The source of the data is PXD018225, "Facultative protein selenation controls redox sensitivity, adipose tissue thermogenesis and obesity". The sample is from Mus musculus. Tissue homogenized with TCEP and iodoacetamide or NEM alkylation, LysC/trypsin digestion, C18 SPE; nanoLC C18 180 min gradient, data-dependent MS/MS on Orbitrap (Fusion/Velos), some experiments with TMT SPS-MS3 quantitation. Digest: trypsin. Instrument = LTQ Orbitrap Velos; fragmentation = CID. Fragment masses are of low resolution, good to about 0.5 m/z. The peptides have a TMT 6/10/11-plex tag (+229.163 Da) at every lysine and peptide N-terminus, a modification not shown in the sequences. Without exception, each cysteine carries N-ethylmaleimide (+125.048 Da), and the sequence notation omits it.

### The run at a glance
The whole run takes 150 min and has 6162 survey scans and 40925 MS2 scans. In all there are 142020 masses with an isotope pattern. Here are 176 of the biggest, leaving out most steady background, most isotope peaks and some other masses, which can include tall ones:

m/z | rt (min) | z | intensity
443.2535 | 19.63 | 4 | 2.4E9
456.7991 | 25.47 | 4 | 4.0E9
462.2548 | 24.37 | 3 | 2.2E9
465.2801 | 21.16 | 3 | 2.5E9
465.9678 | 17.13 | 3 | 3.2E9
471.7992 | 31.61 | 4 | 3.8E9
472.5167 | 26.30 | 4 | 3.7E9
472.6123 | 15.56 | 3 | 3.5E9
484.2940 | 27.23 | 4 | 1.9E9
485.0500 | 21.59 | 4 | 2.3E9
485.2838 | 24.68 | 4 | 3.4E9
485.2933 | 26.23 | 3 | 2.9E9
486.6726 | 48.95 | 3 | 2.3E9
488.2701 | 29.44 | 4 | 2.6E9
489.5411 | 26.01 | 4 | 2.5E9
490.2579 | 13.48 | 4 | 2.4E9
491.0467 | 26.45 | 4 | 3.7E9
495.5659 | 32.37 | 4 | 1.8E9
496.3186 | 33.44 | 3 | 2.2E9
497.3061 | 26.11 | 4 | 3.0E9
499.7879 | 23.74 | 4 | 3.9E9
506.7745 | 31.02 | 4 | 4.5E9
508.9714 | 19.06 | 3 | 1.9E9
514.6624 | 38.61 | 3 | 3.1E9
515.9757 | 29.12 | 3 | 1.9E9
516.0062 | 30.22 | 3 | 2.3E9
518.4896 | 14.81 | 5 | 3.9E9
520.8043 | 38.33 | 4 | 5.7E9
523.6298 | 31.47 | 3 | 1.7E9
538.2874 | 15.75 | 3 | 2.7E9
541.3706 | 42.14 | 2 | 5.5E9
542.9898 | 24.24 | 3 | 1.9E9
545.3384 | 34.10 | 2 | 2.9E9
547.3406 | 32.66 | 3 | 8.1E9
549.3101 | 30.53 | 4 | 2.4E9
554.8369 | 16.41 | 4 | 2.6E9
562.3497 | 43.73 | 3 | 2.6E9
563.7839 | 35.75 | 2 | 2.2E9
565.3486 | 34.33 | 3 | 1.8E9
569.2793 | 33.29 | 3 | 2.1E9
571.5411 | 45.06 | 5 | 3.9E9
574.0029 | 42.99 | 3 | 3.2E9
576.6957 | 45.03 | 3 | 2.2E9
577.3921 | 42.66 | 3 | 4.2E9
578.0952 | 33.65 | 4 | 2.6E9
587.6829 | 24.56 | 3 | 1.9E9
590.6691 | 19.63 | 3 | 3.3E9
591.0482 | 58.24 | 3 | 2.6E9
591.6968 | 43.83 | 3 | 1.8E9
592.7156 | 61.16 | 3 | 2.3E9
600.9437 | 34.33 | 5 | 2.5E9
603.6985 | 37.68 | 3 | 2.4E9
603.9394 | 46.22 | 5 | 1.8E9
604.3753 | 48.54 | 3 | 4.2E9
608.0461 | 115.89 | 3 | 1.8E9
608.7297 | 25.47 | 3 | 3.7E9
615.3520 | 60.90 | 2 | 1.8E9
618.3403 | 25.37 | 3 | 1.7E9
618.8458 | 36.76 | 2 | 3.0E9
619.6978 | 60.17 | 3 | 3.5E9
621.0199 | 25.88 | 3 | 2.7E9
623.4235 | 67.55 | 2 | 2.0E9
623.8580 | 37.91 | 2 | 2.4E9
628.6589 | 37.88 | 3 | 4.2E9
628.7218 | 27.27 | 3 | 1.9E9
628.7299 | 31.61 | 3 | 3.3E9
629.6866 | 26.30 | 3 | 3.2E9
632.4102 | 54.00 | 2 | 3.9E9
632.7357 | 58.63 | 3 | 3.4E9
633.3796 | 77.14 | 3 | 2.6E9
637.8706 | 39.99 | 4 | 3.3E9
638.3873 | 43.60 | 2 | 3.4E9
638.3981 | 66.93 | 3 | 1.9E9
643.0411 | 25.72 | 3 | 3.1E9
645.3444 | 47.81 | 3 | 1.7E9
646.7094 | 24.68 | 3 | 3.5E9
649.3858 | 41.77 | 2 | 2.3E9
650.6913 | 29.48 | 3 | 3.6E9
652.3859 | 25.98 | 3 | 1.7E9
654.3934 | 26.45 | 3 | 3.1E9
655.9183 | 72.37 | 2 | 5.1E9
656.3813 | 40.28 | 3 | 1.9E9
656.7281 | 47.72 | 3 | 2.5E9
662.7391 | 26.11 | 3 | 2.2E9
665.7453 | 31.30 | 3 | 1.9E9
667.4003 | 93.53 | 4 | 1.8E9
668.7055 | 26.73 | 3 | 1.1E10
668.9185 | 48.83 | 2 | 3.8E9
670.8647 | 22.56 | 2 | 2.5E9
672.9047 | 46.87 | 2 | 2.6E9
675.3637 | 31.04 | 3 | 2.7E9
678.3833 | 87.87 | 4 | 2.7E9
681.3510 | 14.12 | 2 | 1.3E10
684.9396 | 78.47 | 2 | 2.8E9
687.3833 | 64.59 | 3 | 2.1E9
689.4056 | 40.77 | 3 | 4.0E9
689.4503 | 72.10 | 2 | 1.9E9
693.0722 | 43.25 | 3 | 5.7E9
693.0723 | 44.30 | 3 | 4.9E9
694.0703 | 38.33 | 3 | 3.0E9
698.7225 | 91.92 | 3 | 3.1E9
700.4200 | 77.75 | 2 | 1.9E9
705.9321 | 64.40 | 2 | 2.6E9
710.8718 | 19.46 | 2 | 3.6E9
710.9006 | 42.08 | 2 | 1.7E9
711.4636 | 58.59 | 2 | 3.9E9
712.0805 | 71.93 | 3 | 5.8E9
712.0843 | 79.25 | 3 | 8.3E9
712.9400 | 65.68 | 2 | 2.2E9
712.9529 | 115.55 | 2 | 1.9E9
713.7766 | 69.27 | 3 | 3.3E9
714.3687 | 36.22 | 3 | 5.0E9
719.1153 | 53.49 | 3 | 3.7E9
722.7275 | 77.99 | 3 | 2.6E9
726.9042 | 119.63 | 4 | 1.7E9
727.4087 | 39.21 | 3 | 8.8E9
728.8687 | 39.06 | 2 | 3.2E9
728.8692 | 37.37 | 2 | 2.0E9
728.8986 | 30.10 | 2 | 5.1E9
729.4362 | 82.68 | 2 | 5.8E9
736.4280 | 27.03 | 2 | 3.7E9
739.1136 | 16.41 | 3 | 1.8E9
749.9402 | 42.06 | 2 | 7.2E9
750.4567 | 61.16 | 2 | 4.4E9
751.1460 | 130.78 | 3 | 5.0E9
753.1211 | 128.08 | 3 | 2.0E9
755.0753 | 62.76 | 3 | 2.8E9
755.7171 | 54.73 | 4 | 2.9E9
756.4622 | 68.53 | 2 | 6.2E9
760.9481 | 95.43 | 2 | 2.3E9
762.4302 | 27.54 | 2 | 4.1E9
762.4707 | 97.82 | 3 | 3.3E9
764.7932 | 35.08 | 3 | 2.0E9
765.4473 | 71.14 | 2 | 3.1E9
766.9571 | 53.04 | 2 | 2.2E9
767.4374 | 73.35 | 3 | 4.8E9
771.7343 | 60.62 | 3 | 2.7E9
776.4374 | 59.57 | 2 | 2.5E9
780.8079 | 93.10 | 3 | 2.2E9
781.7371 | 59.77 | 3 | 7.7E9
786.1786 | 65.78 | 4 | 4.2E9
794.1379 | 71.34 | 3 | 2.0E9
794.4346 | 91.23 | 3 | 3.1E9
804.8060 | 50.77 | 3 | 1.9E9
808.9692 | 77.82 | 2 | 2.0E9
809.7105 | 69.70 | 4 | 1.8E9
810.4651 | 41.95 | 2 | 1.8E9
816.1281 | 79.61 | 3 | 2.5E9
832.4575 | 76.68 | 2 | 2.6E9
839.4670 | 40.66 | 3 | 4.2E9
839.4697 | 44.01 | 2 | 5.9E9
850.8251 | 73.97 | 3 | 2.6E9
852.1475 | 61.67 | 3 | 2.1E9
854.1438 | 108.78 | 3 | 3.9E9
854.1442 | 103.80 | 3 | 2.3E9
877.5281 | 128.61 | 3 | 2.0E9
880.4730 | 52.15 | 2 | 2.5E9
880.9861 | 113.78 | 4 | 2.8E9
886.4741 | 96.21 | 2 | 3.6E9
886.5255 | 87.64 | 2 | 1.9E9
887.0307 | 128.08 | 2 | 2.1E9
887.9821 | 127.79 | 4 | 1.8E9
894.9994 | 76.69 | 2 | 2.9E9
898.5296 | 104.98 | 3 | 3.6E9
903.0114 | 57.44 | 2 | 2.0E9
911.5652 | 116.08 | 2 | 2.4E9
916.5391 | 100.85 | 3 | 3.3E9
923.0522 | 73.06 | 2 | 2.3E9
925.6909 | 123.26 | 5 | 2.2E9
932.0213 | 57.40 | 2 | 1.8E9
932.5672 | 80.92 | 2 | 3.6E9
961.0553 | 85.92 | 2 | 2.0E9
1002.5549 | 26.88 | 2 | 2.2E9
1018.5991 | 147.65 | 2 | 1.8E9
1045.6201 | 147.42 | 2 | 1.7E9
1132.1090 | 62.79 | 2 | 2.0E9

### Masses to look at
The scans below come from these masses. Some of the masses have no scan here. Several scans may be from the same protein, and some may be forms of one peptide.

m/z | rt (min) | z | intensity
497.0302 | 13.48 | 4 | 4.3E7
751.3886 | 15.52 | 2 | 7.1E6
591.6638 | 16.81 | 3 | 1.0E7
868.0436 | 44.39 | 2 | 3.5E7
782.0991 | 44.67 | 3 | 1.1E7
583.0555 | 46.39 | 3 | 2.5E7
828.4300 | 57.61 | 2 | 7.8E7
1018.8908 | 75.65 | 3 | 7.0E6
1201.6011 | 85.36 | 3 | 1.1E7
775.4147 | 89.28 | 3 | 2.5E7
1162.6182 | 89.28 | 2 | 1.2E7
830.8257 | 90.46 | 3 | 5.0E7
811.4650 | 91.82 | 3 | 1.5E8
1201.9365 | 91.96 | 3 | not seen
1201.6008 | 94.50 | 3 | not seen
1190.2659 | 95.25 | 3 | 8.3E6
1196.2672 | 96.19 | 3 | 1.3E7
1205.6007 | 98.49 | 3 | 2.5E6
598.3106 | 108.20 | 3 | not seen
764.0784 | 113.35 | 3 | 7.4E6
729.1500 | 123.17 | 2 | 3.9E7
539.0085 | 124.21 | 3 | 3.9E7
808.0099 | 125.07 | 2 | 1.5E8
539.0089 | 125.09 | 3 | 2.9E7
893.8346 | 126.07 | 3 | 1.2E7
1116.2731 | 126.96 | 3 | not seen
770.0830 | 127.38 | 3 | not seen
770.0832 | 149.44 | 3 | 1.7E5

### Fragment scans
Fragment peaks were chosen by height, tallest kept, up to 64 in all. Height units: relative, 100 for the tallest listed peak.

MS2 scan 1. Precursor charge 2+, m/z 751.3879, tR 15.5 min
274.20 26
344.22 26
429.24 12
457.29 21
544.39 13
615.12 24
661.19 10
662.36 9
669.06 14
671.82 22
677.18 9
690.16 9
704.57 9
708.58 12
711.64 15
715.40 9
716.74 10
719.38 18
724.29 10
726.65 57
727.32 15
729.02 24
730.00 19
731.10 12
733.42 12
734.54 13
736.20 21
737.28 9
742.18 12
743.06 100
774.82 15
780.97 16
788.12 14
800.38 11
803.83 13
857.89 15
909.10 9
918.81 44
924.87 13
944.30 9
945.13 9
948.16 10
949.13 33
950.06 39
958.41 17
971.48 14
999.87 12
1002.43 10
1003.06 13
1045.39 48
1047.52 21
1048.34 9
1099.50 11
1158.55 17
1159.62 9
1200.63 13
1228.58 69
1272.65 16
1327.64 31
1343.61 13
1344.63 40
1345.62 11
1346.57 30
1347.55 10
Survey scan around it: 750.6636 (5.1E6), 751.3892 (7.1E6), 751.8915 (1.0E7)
Leading candidate: NLSAQCQEVR, 99%
Protein: Rho guanine nucleotide exchange factor 7 (Arhgef7, Q9ES28)
What each peak is: b8 = 1228.58, y8 = 1045.39, b9 = 1327.64, b1 = 344.22, y2 = 274.20, b2 = 457.29, y7 = 958.41, y9 = 1158.55, b6 = 971.48, b3 = 544.39, a2 = 429.24, b7 = 1099.50, a5 = 715.40, y9 M+1 = 1159.62

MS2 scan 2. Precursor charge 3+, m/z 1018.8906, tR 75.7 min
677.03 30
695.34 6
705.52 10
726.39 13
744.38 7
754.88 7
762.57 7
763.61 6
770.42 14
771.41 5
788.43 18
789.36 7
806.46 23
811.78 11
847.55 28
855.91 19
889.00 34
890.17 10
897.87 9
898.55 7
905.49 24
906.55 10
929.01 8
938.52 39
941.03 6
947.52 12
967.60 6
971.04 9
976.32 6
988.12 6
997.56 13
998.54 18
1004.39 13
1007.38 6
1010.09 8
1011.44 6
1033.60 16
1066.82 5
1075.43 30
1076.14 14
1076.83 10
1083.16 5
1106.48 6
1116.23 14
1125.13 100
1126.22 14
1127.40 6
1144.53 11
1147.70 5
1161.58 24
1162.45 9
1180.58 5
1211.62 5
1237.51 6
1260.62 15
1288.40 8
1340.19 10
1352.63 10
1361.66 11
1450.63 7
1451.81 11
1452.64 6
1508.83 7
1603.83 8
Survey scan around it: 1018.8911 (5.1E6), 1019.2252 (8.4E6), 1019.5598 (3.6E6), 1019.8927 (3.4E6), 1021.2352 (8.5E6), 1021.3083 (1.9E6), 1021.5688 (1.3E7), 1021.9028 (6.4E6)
Leading candidate: LHGGTPANFLDVGGGATVQQVTE[Dehydrated]AFK, 60%; else LHGGTPANFLDVGGGATVQQVT[Dehydrated]EAFK, 25%; else something else, 15%
Protein: Succinate--CoA ligase [ADP-forming] subunit beta, mitochondrial (Sucla2, Q9Z2I9)
What each peak is under the best match: b21++ = 1125.13, b18-H2O++ = 938.52, b17-H2O++ = 889.00, b20++ = 1075.43, b11++ = 677.03, b16++ = 847.55, y6 = 905.49, y8 = 1161.58, y5 = 806.46, y5-H2O = 788.43, y7 = 1033.60, y9 = 1260.62, b21-H2O++ = 1116.23, b12++ = 726.39, b18++ = 947.52, b15++ = 811.78, y10 = 1361.66, b12 = 1451.81, y8-NH3 = 1144.53, b11 = 1352.63, y4 = 705.52, b25++ = 1340.19, y6 M+1 = 906.55, b17++ = 897.87, y8 M+1 = 1162.45, y14 = 1603.83, y24++ = 1288.40, b13++ = 754.88, b13 = 1508.83, b5 = 695.34, b9-H2O = 1106.48, b19++ = 1011.44, b12 M+1 = 1452.64, b10 = 1237.51, y21++ = 1180.58

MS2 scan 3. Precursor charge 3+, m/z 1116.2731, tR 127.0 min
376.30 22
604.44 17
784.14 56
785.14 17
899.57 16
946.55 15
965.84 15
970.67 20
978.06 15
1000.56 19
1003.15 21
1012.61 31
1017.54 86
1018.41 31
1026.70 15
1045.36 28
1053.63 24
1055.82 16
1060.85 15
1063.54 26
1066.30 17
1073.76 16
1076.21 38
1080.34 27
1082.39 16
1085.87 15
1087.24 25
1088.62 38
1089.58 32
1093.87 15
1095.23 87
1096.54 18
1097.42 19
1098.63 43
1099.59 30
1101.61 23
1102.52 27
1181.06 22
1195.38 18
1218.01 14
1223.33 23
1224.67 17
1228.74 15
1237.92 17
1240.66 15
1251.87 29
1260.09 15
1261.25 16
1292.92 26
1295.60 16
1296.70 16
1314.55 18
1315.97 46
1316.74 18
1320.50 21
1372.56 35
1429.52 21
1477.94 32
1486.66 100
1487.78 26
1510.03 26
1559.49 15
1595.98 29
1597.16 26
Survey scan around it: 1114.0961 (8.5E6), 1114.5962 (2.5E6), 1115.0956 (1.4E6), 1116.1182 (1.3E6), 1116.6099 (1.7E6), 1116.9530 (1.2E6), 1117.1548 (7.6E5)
Leading candidate: VCTQLLVSRPDEENISSYLQLLDK, 90%
Protein: Protein Smaug homolog 1 (Samd4a, Q8CBY1)
What each peak is: b23++ = 1486.66, b15-H2O++ = 1017.54, b11++ = 784.14, b20++ = 1315.97, b21++ = 1372.56, b6 = 1012.61, b19++ = 1251.87, y23++ = 1510.03, y1 = 376.30, b18++ = 1195.38, y3 = 604.44, y16-H2O++ = 1066.30, y19++ = 1224.67, y9 M+1 = 1296.70, y9 = 1295.60, b5 = 899.57, b15++ = 1026.70

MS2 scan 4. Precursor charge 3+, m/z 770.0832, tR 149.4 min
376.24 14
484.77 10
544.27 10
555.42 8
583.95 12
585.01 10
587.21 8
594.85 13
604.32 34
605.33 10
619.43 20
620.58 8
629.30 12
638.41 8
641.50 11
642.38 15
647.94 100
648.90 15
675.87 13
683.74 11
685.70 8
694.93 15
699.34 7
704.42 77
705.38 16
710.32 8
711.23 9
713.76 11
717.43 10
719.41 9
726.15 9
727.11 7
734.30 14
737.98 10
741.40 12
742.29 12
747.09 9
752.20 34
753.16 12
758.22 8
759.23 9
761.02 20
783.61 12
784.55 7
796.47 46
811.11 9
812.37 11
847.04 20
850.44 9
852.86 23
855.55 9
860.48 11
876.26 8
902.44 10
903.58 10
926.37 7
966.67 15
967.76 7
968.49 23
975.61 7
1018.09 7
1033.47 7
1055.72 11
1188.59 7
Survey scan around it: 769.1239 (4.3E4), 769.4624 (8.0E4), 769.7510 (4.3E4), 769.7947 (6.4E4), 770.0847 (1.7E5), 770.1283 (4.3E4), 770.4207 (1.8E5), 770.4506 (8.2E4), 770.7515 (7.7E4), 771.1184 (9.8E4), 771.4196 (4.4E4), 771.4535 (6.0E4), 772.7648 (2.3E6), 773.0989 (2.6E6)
Leading candidate: GWAPTLIGYSMQGLCK, 99%
Protein: Solute carrier family 25 member 3 (Slc25a3, Q8VEM8)
What each peak is: b13++ = 796.47, y2 = 604.32, b14++ = 852.86, b7 = 968.49, b11-H2O++ = 694.93, y8++ = 642.38, y1 = 376.24, b9++ = 594.85, b5 = 742.29, b4 = 641.50, b3 = 544.27, y5 = 902.44, y2 M+1 = 605.33, y3 = 717.43, b6 = 855.55, y2-NH3 = 587.21, b10++ = 638.41, y3-H2O = 699.34, b9 = 1188.59, y6 = 1033.47

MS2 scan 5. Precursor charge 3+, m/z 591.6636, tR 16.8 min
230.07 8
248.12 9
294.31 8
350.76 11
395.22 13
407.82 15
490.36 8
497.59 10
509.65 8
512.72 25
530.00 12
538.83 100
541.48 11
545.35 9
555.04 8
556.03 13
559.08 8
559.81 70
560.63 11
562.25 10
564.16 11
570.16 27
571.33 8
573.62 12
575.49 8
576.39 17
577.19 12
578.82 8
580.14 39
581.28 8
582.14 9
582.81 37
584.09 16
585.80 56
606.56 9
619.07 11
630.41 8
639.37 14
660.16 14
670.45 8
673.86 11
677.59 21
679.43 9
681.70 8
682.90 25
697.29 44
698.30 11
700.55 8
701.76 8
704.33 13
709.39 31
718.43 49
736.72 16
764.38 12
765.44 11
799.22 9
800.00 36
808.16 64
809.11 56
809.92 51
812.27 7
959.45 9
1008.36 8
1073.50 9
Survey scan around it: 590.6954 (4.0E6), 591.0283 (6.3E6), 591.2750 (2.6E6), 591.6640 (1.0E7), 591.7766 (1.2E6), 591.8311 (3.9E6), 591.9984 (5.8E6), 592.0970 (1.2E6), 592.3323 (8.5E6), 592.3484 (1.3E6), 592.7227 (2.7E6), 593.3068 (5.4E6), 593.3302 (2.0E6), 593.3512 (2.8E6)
Leading candidate: KINFDSNSAYR, 99%
Protein: Succinate--CoA ligase [ADP-forming] subunit beta, mitochondrial (Sucla2, Q9Z2I9)
What each peak is: b5++ = 538.83, p-H2O+++ = 585.80, b9++ = 718.43, y6 = 697.29, b6++ = 582.81, b10++ = 800.00, b9-H2O++ = 709.39, b8++ = 682.90, b3++ = 407.82, b7++ = 639.37, b5-H2O++ = 530.00, b2++ = 350.76, y6 M+1 = 698.30, y8 = 959.45, y9 = 1073.50, b7-H2O++ = 630.41, b2 = 700.55, b1++ = 294.31, y7 = 812.27

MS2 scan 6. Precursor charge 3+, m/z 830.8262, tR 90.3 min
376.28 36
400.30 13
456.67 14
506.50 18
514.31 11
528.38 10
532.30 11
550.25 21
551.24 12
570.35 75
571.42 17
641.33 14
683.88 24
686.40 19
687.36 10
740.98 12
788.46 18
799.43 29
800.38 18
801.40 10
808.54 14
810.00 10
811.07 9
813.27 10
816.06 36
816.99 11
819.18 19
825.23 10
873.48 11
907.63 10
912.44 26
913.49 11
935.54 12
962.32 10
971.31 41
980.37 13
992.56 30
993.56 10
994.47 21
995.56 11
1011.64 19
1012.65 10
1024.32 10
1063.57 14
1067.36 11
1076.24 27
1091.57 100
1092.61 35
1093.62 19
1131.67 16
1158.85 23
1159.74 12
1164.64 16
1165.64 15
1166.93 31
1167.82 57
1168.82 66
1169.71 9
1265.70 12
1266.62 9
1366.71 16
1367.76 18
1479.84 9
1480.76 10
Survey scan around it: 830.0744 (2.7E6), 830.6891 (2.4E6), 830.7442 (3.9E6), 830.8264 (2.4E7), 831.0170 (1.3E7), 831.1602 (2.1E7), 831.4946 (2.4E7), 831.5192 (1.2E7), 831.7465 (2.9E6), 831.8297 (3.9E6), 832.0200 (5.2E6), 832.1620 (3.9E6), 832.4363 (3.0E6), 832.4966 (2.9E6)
Leading candidate: GASSPGILVLTTGLSKPFMR, 99%
Protein: Rho guanine nucleotide exchange factor 7 (Arhgef7, Q9ES28)
What each peak is: b16++ = 971.31, b7 = 799.43, b8 = 912.44, b19++ = 1158.85, y6 = 994.47, y4 = 550.25, b6 = 686.40, b9 = 1011.64, b7 M+1 = 800.38, y8 = 1164.64, y10 = 1366.71, y16++ = 980.37, y9 = 1265.70, y18++ = 1067.36, y6 M+1 = 995.56, b4-H2O = 514.31, b4 = 532.30, b8 M+1 = 913.49, y11 M+1 = 1480.76, y5 = 907.63, b6 M+1 = 687.36, b16-H2O++ = 962.32, b9 M+1 = 1012.65, y9 M+1 = 1266.62, y11 = 1479.84

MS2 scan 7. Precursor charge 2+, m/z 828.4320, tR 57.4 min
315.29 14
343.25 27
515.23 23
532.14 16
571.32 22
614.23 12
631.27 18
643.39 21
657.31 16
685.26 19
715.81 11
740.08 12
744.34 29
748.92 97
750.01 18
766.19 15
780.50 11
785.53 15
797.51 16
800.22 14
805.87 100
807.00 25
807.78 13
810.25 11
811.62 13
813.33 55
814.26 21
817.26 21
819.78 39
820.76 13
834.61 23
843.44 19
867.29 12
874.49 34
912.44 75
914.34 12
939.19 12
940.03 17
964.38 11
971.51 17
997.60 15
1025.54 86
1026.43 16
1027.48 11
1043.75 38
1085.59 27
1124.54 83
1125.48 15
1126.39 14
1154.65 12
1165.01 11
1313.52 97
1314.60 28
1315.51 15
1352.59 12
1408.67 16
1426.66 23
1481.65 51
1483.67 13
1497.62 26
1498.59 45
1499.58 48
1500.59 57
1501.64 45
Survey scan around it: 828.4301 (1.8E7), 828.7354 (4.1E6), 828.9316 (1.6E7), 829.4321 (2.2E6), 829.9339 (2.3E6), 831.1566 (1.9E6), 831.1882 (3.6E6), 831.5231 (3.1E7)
Leading candidate: ICNQVLVCER, 99%
Protein: Succinate--CoA ligase [ADP-forming] subunit beta, mitochondrial (Sucla2, Q9Z2I9)
What each peak is: y9 = 1313.52, b6 = 1025.54, b7 = 1124.54, b5 = 912.44, b4 = 813.33, b9 = 1481.65, p-H2O++ = 819.78, y5 = 744.34, y9 M+1 = 1314.60, y8 = 1085.59, b1 = 343.25, y3-NH3 = 515.23, b2 = 571.32, b4 M+1 = 814.26, b3 = 685.26, y6 = 843.44, y4 = 631.27, y7 = 971.51, y3 = 532.14, b6 M+1 = 1026.43, a3 = 657.31, b7 M+1 = 1125.48, a1 = 315.29, b8 = 1352.59, y4-NH3 = 614.23

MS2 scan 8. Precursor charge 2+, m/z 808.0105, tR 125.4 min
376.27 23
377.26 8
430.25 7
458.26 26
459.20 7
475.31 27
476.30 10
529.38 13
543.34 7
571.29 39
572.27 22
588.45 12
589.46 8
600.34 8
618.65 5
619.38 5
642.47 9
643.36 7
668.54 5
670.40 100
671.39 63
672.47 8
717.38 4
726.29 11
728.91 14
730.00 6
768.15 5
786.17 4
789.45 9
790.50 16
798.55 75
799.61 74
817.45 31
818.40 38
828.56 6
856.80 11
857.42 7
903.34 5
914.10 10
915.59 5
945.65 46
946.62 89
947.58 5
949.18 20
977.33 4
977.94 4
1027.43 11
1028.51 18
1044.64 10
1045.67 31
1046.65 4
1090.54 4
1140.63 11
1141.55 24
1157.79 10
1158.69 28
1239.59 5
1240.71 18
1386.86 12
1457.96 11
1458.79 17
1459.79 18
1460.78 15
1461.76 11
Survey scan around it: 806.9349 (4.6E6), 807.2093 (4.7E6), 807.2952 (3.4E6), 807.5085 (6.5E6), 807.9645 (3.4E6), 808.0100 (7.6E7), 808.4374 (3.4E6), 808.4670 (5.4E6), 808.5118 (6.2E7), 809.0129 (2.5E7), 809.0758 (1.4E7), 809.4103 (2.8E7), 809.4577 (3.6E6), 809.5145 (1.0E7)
Leading candidate: CLVFPLIVK, 99%
Protein: Mitochondrial inner membrane protein OXA1L (Oxa1l, Q8BGA9)
What each peak is: b3 = 670.40, y5 = 798.55, y6 = 945.65, b2 = 571.29, b4 = 817.45, y2 = 475.31, b1 = 458.26, y1 = 376.27, y3 = 588.45, b7 = 1140.63, y8 = 1157.79, y2 M+1 = 476.30, y7 = 1044.64, a4 = 789.45, a3 = 642.47, y1 M+1 = 377.26, b1 M+1 = 459.20, a1 = 430.25, a2 = 543.34, b8 = 1239.59

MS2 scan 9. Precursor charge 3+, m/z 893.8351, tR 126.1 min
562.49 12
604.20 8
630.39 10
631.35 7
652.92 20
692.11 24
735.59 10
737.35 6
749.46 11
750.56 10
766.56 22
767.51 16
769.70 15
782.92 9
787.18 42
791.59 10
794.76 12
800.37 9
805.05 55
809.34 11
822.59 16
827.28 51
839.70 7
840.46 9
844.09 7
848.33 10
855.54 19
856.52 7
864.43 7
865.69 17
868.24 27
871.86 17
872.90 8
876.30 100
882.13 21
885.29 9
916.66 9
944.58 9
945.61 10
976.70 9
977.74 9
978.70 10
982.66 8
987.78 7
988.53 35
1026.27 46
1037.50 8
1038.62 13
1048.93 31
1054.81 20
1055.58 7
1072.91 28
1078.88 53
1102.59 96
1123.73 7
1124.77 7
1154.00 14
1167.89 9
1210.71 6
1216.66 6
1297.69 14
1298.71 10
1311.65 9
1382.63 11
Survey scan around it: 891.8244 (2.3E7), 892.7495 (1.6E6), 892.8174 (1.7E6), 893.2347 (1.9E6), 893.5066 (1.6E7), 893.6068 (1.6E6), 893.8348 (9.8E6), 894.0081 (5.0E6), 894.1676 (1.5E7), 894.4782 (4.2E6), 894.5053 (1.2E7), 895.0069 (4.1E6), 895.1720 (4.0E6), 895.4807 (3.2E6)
Leading candidate: PVGGLLPLFSSPGGGGLGSGLGGGLGGGR, 90%
Protein: Mannosyl-oligosaccharide 1,2-alpha-mannosidase IA (Man1a1, P45700)
What each peak is: y18++ = 692.11, b6 = 766.56, b11 = 1297.69, y18 = 1382.63, y8 = 630.39, b11 M+1 = 1298.71, y19++ = 735.59, y10 = 800.37, y12 = 944.58, b25++ = 1167.89, b8 = 976.70, b9 = 1123.73, b10 = 1210.71

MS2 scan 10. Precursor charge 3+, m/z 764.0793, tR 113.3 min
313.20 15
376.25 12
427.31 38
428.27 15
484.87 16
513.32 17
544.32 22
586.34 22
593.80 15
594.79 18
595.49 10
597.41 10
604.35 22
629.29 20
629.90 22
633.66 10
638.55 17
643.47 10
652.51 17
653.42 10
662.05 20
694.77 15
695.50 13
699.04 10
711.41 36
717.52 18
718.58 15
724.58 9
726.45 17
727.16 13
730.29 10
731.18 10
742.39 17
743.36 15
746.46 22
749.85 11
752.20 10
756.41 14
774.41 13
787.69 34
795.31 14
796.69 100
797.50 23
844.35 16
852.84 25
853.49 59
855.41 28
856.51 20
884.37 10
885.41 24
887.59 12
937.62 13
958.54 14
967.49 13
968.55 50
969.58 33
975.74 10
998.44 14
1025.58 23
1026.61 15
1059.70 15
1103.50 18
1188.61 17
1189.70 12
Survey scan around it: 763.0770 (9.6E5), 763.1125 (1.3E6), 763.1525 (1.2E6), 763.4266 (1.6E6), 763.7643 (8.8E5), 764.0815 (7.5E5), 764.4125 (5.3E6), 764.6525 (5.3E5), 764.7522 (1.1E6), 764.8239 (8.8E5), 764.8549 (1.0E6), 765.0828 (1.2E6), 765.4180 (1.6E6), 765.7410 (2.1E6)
Leading candidate: no reliable match

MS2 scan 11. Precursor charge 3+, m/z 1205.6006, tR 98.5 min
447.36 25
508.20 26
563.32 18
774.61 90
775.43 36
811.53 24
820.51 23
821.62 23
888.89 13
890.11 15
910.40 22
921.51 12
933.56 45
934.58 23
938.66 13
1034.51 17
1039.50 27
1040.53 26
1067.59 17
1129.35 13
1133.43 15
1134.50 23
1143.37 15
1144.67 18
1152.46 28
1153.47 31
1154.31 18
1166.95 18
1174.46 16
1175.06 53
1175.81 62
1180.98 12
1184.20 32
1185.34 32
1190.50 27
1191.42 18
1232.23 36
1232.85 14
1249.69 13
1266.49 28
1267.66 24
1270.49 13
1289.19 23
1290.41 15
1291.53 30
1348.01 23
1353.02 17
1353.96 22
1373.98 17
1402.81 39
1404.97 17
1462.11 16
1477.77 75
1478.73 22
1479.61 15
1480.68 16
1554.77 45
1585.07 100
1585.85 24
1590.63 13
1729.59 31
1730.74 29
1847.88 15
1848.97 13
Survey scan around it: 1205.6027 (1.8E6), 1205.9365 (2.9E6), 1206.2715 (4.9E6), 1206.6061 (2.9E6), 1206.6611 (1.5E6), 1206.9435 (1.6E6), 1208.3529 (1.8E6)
Leading candidate: YDATMVEINPMVEDS[Formyl]DGKVLCMDAK, 75%; else something else, 25%
Protein: Succinate--CoA ligase [ADP-forming] subunit beta, mitochondrial (Sucla2, Q9Z2I9), if the peptide is right
What each peak is: b23++ = 1585.07, y9++ = 774.61, y16++ = 1175.06, y20++ = 1402.81, y17++ = 1232.23, b19++ = 1291.53, b8 = 1152.46, b9 = 1266.49, b7 = 1039.50, b2 = 508.20, y2 = 447.36, b5 = 811.53, b9 M+1 = 1267.66, b8-H2O = 1134.50, b20++ = 1348.01, b6 = 910.40, y19++ = 1353.02, y6 = 1034.51, b21++ = 1462.11, y7 = 1133.43, y5 = 921.51

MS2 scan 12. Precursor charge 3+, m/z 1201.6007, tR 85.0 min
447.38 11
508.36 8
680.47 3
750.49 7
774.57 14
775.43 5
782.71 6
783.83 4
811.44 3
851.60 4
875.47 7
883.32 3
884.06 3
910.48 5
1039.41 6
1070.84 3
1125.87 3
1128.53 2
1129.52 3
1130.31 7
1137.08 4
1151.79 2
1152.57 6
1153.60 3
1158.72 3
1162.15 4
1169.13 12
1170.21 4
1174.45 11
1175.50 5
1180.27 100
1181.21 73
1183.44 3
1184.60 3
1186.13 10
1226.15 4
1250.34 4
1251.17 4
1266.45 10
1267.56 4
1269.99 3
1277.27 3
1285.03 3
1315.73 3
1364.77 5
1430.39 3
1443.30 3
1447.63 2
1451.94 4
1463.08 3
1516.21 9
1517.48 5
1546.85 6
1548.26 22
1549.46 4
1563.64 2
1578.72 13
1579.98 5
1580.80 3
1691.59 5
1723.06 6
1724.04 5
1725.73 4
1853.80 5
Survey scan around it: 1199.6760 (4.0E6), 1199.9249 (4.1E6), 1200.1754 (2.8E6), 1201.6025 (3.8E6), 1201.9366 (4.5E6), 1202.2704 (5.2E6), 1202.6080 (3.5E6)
Leading candidate: YDATMVEINPMVEDSDGKVLCM[Oxidation]DAK, 55%; else YDATMVEINPM[Oxidation]VEDSDGKVLCMDAK, 40%
Protein: Succinate--CoA ligase [ADP-forming] subunit beta, mitochondrial (Sucla2, Q9Z2I9)
What each peak is under the best match: y23++ = 1548.26, b23++ = 1578.72, y16++ = 1169.13, y2 = 447.38, b9 = 1266.45, b2 = 508.36, y9-NH3 = 1546.85, b8 = 1152.57, b7 = 1039.41, b6 = 910.48, b9 M+1 = 1267.56, y17++ = 1226.15, b8 M+1 = 1153.60, b19++ = 1277.27, b5 = 811.44, b4 = 680.47, b21++ = 1447.63

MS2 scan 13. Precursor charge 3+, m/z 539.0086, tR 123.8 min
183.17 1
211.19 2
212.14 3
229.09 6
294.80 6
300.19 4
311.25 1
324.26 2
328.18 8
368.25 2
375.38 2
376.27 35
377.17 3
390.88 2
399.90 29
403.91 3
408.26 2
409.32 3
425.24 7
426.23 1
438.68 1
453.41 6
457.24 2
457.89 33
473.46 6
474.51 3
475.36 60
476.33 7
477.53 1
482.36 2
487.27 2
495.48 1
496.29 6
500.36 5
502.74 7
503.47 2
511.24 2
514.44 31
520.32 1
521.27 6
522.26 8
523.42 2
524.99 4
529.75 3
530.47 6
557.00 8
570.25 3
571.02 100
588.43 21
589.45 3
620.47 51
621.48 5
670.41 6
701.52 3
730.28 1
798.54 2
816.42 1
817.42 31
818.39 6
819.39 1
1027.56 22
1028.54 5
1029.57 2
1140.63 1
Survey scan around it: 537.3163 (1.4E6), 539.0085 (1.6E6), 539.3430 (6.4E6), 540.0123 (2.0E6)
Same neutral mass as scan 8, at another charge, but 2 min earlier. Recurring here: that scan's b3, b4, b7, y1, y2, y3 and y5.
Leading candidate: CLVFPLIVK, 99%
Protein: Mitochondrial inner membrane protein OXA1L (Oxa1l, Q8BGA9)
What each peak is: b7++ = 571.02, y2 = 475.36, b8++ = 620.47, y1 = 376.27, b5++ = 457.89, b4 = 817.42, b6++ = 514.44, y5++ = 399.90, b6 = 1027.56, y3 = 588.43, y2 M+1 = 476.33, y3++ = 294.80, b3 = 670.41, y6++ = 473.46, b4 M+1 = 818.39, b6 M+1 = 1028.54, y1 M+1 = 377.17, y4 = 701.52, y3 M+1 = 589.45, b4++ = 409.32, y5 = 798.54, b7 = 1140.63

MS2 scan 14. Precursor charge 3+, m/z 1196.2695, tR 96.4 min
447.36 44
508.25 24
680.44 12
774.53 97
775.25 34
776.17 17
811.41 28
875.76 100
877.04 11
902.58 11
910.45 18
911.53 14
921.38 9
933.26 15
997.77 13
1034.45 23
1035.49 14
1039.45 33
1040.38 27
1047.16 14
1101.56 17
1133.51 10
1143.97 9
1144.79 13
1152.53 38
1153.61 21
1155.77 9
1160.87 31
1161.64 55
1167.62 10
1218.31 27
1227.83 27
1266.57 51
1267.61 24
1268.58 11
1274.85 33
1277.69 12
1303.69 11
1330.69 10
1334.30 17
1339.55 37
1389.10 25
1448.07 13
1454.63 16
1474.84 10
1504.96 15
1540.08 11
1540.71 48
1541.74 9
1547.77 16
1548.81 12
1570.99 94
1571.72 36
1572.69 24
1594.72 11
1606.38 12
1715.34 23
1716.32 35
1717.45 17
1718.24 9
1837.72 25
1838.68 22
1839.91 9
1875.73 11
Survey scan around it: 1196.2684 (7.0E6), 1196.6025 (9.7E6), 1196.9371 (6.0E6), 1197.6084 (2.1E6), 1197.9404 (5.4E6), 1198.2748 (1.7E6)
Leading candidate: YDATMVEINPMVEDSDGKVLCMDAK, 99%
Protein: Succinate--CoA ligase [ADP-forming] subunit beta, mitochondrial (Sucla2, Q9Z2I9)
What each peak is: y11++ = 875.76, y16+++ or y9++ = 774.53, b23++ = 1570.99, b9 = 1266.57, y23++ = 1540.71, y2 = 447.36, b8 = 1152.53, y19++ = 1339.55, b7 = 1039.45, y18++ = 1274.85, y16++ = 1160.87, b5 = 811.41, b7 M+1 = 1040.38, b18++ = 1227.83, y17++ = 1218.31, y20++ = 1389.10, b14 = 1837.72, b9 M+1 = 1267.61, b2 = 508.25, y6 = 1034.45, b14 M+1 = 1838.68, b8 M+1 = 1153.61, b6 = 910.45, y21++ = 1454.63, y9 = 1547.77, y22++ = 1504.96, y12++ = 933.26, y6 M+1 = 1035.49, y14++ = 1047.16, y13++ or y22-H2O+++ = 997.77, b21++ = 1448.07, b24++ = 1606.38, y9 M+1 = 1548.81, b4 = 680.44, y7 = 1133.51, y5 = 921.38

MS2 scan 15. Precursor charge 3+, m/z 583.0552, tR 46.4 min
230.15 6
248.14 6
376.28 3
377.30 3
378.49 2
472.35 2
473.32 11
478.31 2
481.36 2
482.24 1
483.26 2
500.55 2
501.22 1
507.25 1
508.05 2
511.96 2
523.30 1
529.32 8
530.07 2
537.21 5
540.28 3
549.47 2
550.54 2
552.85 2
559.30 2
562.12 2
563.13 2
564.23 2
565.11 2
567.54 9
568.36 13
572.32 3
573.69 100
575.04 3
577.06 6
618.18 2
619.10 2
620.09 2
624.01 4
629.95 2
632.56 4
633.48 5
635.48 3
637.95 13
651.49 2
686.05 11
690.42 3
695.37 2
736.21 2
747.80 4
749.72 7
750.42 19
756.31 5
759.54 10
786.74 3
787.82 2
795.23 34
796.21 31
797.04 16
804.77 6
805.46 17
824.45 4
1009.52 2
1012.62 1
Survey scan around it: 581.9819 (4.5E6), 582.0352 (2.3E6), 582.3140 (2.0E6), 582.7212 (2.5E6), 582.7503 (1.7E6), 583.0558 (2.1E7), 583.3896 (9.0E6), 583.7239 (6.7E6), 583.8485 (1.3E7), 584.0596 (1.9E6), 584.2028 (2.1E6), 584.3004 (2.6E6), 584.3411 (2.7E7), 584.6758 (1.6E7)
Leading candidate: FTVLGGKLPK, 99%
Protein: ATP-dependent zinc metalloprotease YME1L1 (Yme1l1, O88967)
What each peak is: b8++ = 637.95, y3-H2O = 568.36, y9++ = 686.05, y2 = 473.32, y6++ = 529.32, b6 = 804.77, y8++ = 635.48, b1 = 377.30, y1 = 376.28, b4 = 690.42

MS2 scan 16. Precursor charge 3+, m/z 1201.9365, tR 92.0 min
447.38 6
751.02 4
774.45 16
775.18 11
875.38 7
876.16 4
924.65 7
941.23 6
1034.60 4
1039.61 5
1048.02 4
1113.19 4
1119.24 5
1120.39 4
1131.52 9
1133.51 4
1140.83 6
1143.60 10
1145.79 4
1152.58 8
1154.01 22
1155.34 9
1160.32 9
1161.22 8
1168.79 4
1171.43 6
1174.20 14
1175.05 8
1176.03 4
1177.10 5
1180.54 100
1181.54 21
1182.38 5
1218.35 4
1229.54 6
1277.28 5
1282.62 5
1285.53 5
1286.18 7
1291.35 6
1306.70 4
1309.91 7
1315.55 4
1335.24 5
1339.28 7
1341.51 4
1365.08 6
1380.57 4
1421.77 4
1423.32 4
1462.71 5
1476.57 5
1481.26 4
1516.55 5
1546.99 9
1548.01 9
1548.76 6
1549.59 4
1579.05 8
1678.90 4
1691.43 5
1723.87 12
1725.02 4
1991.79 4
Leading candidate: YDATMVEINPM[Oxidation]VEDSDGKVLCMDAK selected as M+1, 50%; else YDATM[Oxidation]VEINPMVEDSDGKVLCMDAK selected as M+1, 35%; else something else, 15%
Protein: Succinate--CoA ligase [ADP-forming] subunit beta, mitochondrial (Sucla2, Q9Z2I9)
What each peak is under the best match: y9++ = 774.45, y16-H2O++ = 1160.32, b23++ = 1579.05, b8 = 1152.58, y2 = 447.38, y18++ = 1282.62, b7 = 1039.61, y6 = 1034.60, b17-H2O++ = 1048.02, y7 = 1133.51

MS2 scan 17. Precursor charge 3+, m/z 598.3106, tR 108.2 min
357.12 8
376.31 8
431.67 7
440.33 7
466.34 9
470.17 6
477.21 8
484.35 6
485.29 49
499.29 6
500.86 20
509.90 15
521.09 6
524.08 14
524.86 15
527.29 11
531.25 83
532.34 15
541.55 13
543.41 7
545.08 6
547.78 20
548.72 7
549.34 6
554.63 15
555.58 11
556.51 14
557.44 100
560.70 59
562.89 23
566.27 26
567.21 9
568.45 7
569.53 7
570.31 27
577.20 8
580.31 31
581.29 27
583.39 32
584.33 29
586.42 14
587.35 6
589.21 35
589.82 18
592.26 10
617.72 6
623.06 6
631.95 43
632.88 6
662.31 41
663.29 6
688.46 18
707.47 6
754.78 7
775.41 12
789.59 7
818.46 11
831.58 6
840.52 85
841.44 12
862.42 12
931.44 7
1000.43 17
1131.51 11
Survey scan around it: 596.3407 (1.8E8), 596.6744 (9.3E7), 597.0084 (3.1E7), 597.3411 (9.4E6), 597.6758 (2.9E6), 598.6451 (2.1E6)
Leading candidate: VGGCFLSLMPQMR, 90%
Protein: Rho guanine nucleotide exchange factor 7 (Arhgef7, Q9ES28)
What each peak is: b8-H2O++ = 557.44, y4 = 531.25, b9++ = 631.95, y5 = 662.31, b8++ = 566.27, b7-H2O++ = 500.86, y4 M+1 = 532.34, b7++ = 509.90, y6 = 775.41, y7 = 862.42, b5 = 818.46, b8 = 1131.51, b6++ = 466.34, y7++ = 431.67, b6 = 931.44, y5 M+1 = 663.29, b9-H2O++ = 623.06

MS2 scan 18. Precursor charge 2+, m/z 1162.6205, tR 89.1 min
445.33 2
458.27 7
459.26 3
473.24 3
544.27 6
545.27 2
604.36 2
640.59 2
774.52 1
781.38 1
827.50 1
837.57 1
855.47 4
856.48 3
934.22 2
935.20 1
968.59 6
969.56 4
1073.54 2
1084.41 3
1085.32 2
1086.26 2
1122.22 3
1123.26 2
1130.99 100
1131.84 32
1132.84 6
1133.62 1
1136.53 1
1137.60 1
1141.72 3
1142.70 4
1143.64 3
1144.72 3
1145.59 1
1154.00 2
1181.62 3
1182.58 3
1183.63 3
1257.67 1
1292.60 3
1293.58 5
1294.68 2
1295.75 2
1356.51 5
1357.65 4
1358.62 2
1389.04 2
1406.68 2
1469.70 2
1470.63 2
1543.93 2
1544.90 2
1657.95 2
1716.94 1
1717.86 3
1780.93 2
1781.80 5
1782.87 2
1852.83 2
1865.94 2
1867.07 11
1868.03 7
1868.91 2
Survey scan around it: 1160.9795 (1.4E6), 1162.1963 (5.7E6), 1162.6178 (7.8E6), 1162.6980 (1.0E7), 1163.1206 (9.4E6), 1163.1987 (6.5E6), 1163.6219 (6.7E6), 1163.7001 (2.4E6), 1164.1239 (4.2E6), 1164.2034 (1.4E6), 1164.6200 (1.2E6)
Relative to scan 4, the neutral mass is about 16.00 Da heavier. Recurring here: that scan's b3, b6, b7 and y2.
Leading candidate: GWAPTLIGYSM[Oxidation]QGLCK, 90%
Protein: Solute carrier family 25 member 3 (Slc25a3, Q8VEM8)
What each peak is: b7 = 968.59, b3 = 544.27, y9 = 1356.51, b7 M+1 = 969.56, b6 = 855.47, y9 M+1 = 1357.65, b2 = 473.24, y10 = 1469.70, b3 M+1 = 545.27, y2 = 604.36, y10 M+1 = 1470.63

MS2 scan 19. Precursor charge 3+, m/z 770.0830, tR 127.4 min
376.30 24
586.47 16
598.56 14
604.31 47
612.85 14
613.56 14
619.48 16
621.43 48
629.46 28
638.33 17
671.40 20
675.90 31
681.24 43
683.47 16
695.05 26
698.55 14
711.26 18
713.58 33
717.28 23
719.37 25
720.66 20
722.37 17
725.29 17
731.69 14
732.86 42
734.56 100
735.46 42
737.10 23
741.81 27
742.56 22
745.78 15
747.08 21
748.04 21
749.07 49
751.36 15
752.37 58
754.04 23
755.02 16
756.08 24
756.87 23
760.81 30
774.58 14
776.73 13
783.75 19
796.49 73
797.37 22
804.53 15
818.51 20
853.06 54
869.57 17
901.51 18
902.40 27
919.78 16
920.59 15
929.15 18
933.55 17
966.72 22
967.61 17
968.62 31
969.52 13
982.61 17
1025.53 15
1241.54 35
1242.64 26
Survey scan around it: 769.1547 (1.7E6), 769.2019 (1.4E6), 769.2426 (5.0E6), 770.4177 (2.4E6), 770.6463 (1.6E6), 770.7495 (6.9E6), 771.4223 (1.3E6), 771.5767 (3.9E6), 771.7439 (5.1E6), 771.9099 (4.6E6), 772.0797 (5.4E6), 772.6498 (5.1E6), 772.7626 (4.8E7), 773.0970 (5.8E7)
The same precursor as scan 4, but 22 min earlier. Shared peaks include that scan's b7, b10++, b13++, b14++, y1, y2, y3 and y5.
Leading candidate: GWAPTLIGYSMQGLCK, 90%
Protein: Solute carrier family 25 member 3 (Slc25a3, Q8VEM8)
What each peak is: b13++ = 796.49, b14++ = 853.06, y2 = 604.31, b7 = 968.62, b10-H2O++ = 629.46, y5 = 902.40, b11-H2O++ = 695.05, y1 = 376.30, y3 = 717.28, y11++ = 783.75, b10++ = 638.33, b8 = 1025.53, y4 = 774.58, b7 M+1 = 969.52

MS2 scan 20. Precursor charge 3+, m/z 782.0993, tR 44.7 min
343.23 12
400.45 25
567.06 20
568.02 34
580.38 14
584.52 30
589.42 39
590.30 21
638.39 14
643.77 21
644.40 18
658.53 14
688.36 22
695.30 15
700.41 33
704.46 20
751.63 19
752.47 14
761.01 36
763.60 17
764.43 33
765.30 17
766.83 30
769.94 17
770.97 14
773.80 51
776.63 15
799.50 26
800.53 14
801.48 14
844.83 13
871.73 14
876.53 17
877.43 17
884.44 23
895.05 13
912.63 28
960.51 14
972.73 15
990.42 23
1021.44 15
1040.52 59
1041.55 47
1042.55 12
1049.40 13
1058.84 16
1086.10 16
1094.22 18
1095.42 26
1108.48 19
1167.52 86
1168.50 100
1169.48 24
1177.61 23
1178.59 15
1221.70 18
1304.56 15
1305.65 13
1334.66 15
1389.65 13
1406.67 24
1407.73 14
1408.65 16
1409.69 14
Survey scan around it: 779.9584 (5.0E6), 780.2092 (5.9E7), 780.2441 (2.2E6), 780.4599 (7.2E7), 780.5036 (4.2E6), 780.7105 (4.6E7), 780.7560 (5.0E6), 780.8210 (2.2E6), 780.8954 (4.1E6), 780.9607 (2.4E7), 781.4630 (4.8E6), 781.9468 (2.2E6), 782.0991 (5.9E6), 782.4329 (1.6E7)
Leading candidate: LSAAQVLQHPWVQGQAPER, 99%
Protein: MAP kinase-interacting serine/threonine-protein kinase 1 (Mknk1, O08605)
What each peak is: y10 = 1167.52, b8 = 1040.52, y13++ = 773.80, b8 M+1 = 1041.55, b9++ = 589.42, y13-H2O++ = 764.43, b5 = 700.41, y10++ = 584.52, b7 = 912.63, b6 = 799.50, b9 = 1177.61, y8 = 884.44, b9 M+1 = 1178.59, b16++ = 972.73, y11 = 1304.56, b17++ = 1021.44, b6 M+1 = 800.53, b9-H2O++ = 580.38, b13++ = 844.83, y11 M+1 = 1305.65, b1 = 343.23

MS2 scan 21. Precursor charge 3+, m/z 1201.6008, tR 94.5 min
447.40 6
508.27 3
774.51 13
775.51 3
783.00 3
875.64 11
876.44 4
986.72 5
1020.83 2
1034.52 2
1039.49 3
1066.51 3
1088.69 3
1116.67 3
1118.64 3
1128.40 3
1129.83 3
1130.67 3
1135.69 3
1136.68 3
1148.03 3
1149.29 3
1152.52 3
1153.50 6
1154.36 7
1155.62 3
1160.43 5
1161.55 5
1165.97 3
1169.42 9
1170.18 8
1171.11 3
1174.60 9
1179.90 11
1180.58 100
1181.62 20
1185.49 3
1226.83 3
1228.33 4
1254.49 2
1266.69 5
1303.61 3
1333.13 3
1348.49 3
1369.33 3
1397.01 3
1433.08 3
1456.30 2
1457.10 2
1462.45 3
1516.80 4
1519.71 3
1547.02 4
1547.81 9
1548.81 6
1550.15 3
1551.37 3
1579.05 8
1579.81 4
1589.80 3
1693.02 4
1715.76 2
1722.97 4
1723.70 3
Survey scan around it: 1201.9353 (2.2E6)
Compared with scan 14, the neutral mass is about 15.99 Da heavier. The peaks in common include that scan's b2, b7, b8, b9, y2, y6, y9 and y11++. Shifted by that mass, divided by the ion's charge: that scan's b23++ to 1579.05, y20++ to 1397.01, y21++ to 1462.45.
Leading candidate: YDATMVEINPM[Oxidation]VEDSDGKVLCMDAK, 90%
Protein: Succinate--CoA ligase [ADP-forming] subunit beta, mitochondrial (Sucla2, Q9Z2I9)
What each peak is: y9++ = 774.51, y11++ = 875.64, y16++ = 1169.42, y9 = 1547.81, b23++ = 1579.05, y9 M+1 = 1548.81, y2 = 447.40, b9 = 1266.69, b8 = 1152.52, y20++ = 1397.01, b7 = 1039.49, b2 = 508.27, y7-NH3 = 1116.67, y21++ = 1462.45, y6 = 1034.52

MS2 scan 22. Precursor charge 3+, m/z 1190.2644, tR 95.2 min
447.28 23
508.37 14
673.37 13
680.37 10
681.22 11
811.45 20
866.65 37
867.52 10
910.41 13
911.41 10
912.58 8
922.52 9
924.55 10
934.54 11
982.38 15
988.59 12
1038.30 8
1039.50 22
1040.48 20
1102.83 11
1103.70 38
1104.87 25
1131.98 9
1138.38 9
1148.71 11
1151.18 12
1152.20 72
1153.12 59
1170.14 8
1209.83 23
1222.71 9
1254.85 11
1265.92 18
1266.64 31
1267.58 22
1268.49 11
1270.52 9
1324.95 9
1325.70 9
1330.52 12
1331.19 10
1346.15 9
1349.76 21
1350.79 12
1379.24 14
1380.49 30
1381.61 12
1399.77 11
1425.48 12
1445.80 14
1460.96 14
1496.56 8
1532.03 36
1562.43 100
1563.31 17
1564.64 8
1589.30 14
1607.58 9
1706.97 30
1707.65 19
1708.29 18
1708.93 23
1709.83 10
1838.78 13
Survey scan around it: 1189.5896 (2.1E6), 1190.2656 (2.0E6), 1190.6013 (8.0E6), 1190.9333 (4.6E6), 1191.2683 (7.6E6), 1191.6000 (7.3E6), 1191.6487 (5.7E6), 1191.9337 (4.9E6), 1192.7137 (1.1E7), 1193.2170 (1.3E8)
Leading candidate: YDATMVEINPMVEDSD[Dehydrated]GKVLCMDAK, 45%; else YDATMVEINPMVEDS[Dehydrated]DGKVLCMDAK, 25%; else YDATMVEINPMVEDSDGKVLCMD[Dehydrated]AK, 10%; else something else, 20%
Protein: Succinate--CoA ligase [ADP-forming] subunit beta, mitochondrial (Sucla2, Q9Z2I9), if the peptide is right
What each peak is under the best match: y16++ = 1152.20, y15++ = 1103.70, y11++ = 866.65, b9 = 1266.64, y2 = 447.28, b7 = 1039.50, b9 M+1 = 1267.58, b5 = 811.45, y18++ = 1265.92, b2 = 508.37, b6 = 910.41, y19++ = 1330.52, y13++ = 988.59, b4 = 680.37, b6 M+1 = 911.41, b20++ = 1324.95, y14++ = 1038.30

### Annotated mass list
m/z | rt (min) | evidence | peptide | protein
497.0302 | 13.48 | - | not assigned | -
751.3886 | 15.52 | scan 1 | NLSAQCQEVR | Arhgef7
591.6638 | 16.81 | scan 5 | KINFDSNSAYR | Sucla2
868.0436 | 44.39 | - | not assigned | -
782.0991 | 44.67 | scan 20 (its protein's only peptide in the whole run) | LSAAQVLQHPWVQGQAPER | Mknk1 (rests on one peptide)
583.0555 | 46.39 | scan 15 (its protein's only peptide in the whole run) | FTVLGGKLPK | Yme1l1 (rests on one peptide)
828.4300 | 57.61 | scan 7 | ICNQVLVCER | Sucla2
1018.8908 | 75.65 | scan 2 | LHGGTPANFLDVGGGATVQQVTE[Dehydrated]AFK (site uncertain) | Sucla2
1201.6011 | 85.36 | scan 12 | YDATMVEINPMVEDSDGKVLCM[Oxidation]DAK (site uncertain) | Sucla2
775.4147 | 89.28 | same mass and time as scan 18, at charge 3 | GWAPTLIGYSM[Oxidation]QGLCK | Slc25a3
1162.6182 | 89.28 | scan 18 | GWAPTLIGYSM[Oxidation]QGLCK | Slc25a3
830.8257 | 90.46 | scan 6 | GASSPGILVLTTGLSKPFMR | Arhgef7
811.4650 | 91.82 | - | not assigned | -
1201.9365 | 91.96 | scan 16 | YDATMVEINPM[Oxidation]VEDSDGKVLCMDAK selected as M+1 (site uncertain) | Sucla2
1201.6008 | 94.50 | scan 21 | YDATMVEINPM[Oxidation]VEDSDGKVLCMDAK | Sucla2
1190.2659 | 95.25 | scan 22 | YDATMVEINPMVEDSD[Dehydrated]GKVLCMDAK (only a guess) | Sucla2, if the peptide is right
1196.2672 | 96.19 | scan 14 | YDATMVEINPMVEDSDGKVLCMDAK | Sucla2
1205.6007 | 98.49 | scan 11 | YDATMVEINPMVEDS[Formyl]DGKVLCMDAK (uncertain) | Sucla2, if the peptide is right
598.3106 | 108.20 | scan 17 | VGGCFLSLMPQMR | Arhgef7
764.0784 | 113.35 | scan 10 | not assigned | -
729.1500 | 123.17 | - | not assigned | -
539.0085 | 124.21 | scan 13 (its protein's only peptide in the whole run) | CLVFPLIVK | Oxa1l (rests on one peptide)
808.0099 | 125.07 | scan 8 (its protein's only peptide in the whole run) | CLVFPLIVK | Oxa1l (rests on one peptide)
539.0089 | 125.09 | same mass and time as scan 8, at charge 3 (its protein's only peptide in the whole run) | CLVFPLIVK | Oxa1l (rests on one peptide)
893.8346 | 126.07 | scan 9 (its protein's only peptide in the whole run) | PVGGLLPLFSSPGGGGLGSGLGGGLGGGR | Man1a1 (rests on one peptide)
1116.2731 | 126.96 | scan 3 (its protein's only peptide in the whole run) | VCTQLLVSRPDEENISSYLQLLDK | Samd4a (rests on one peptide)
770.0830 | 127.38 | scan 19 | GWAPTLIGYSMQGLCK | Slc25a3
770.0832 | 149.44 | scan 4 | GWAPTLIGYSMQGLCK | Slc25a3

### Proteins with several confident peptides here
- Scans 1, 6 and 17: 3 peptides of Rho guanine nucleotide exchange factor 7 (Arhgef7, Q9ES28). These scans cover residues 325-337, 369-388 and 422-431 of its 862 residues.
- Scans 2, 5, 7, 12, 14, 16 and 21: 4 peptides of Succinate--CoA ligase [ADP-forming] subunit beta, mitochondrial (Sucla2, Q9Z2I9). These scans cover residues 151-160, 250-284 and 337-362 of its 463 residues. Scans 11 and 22 may belong here too.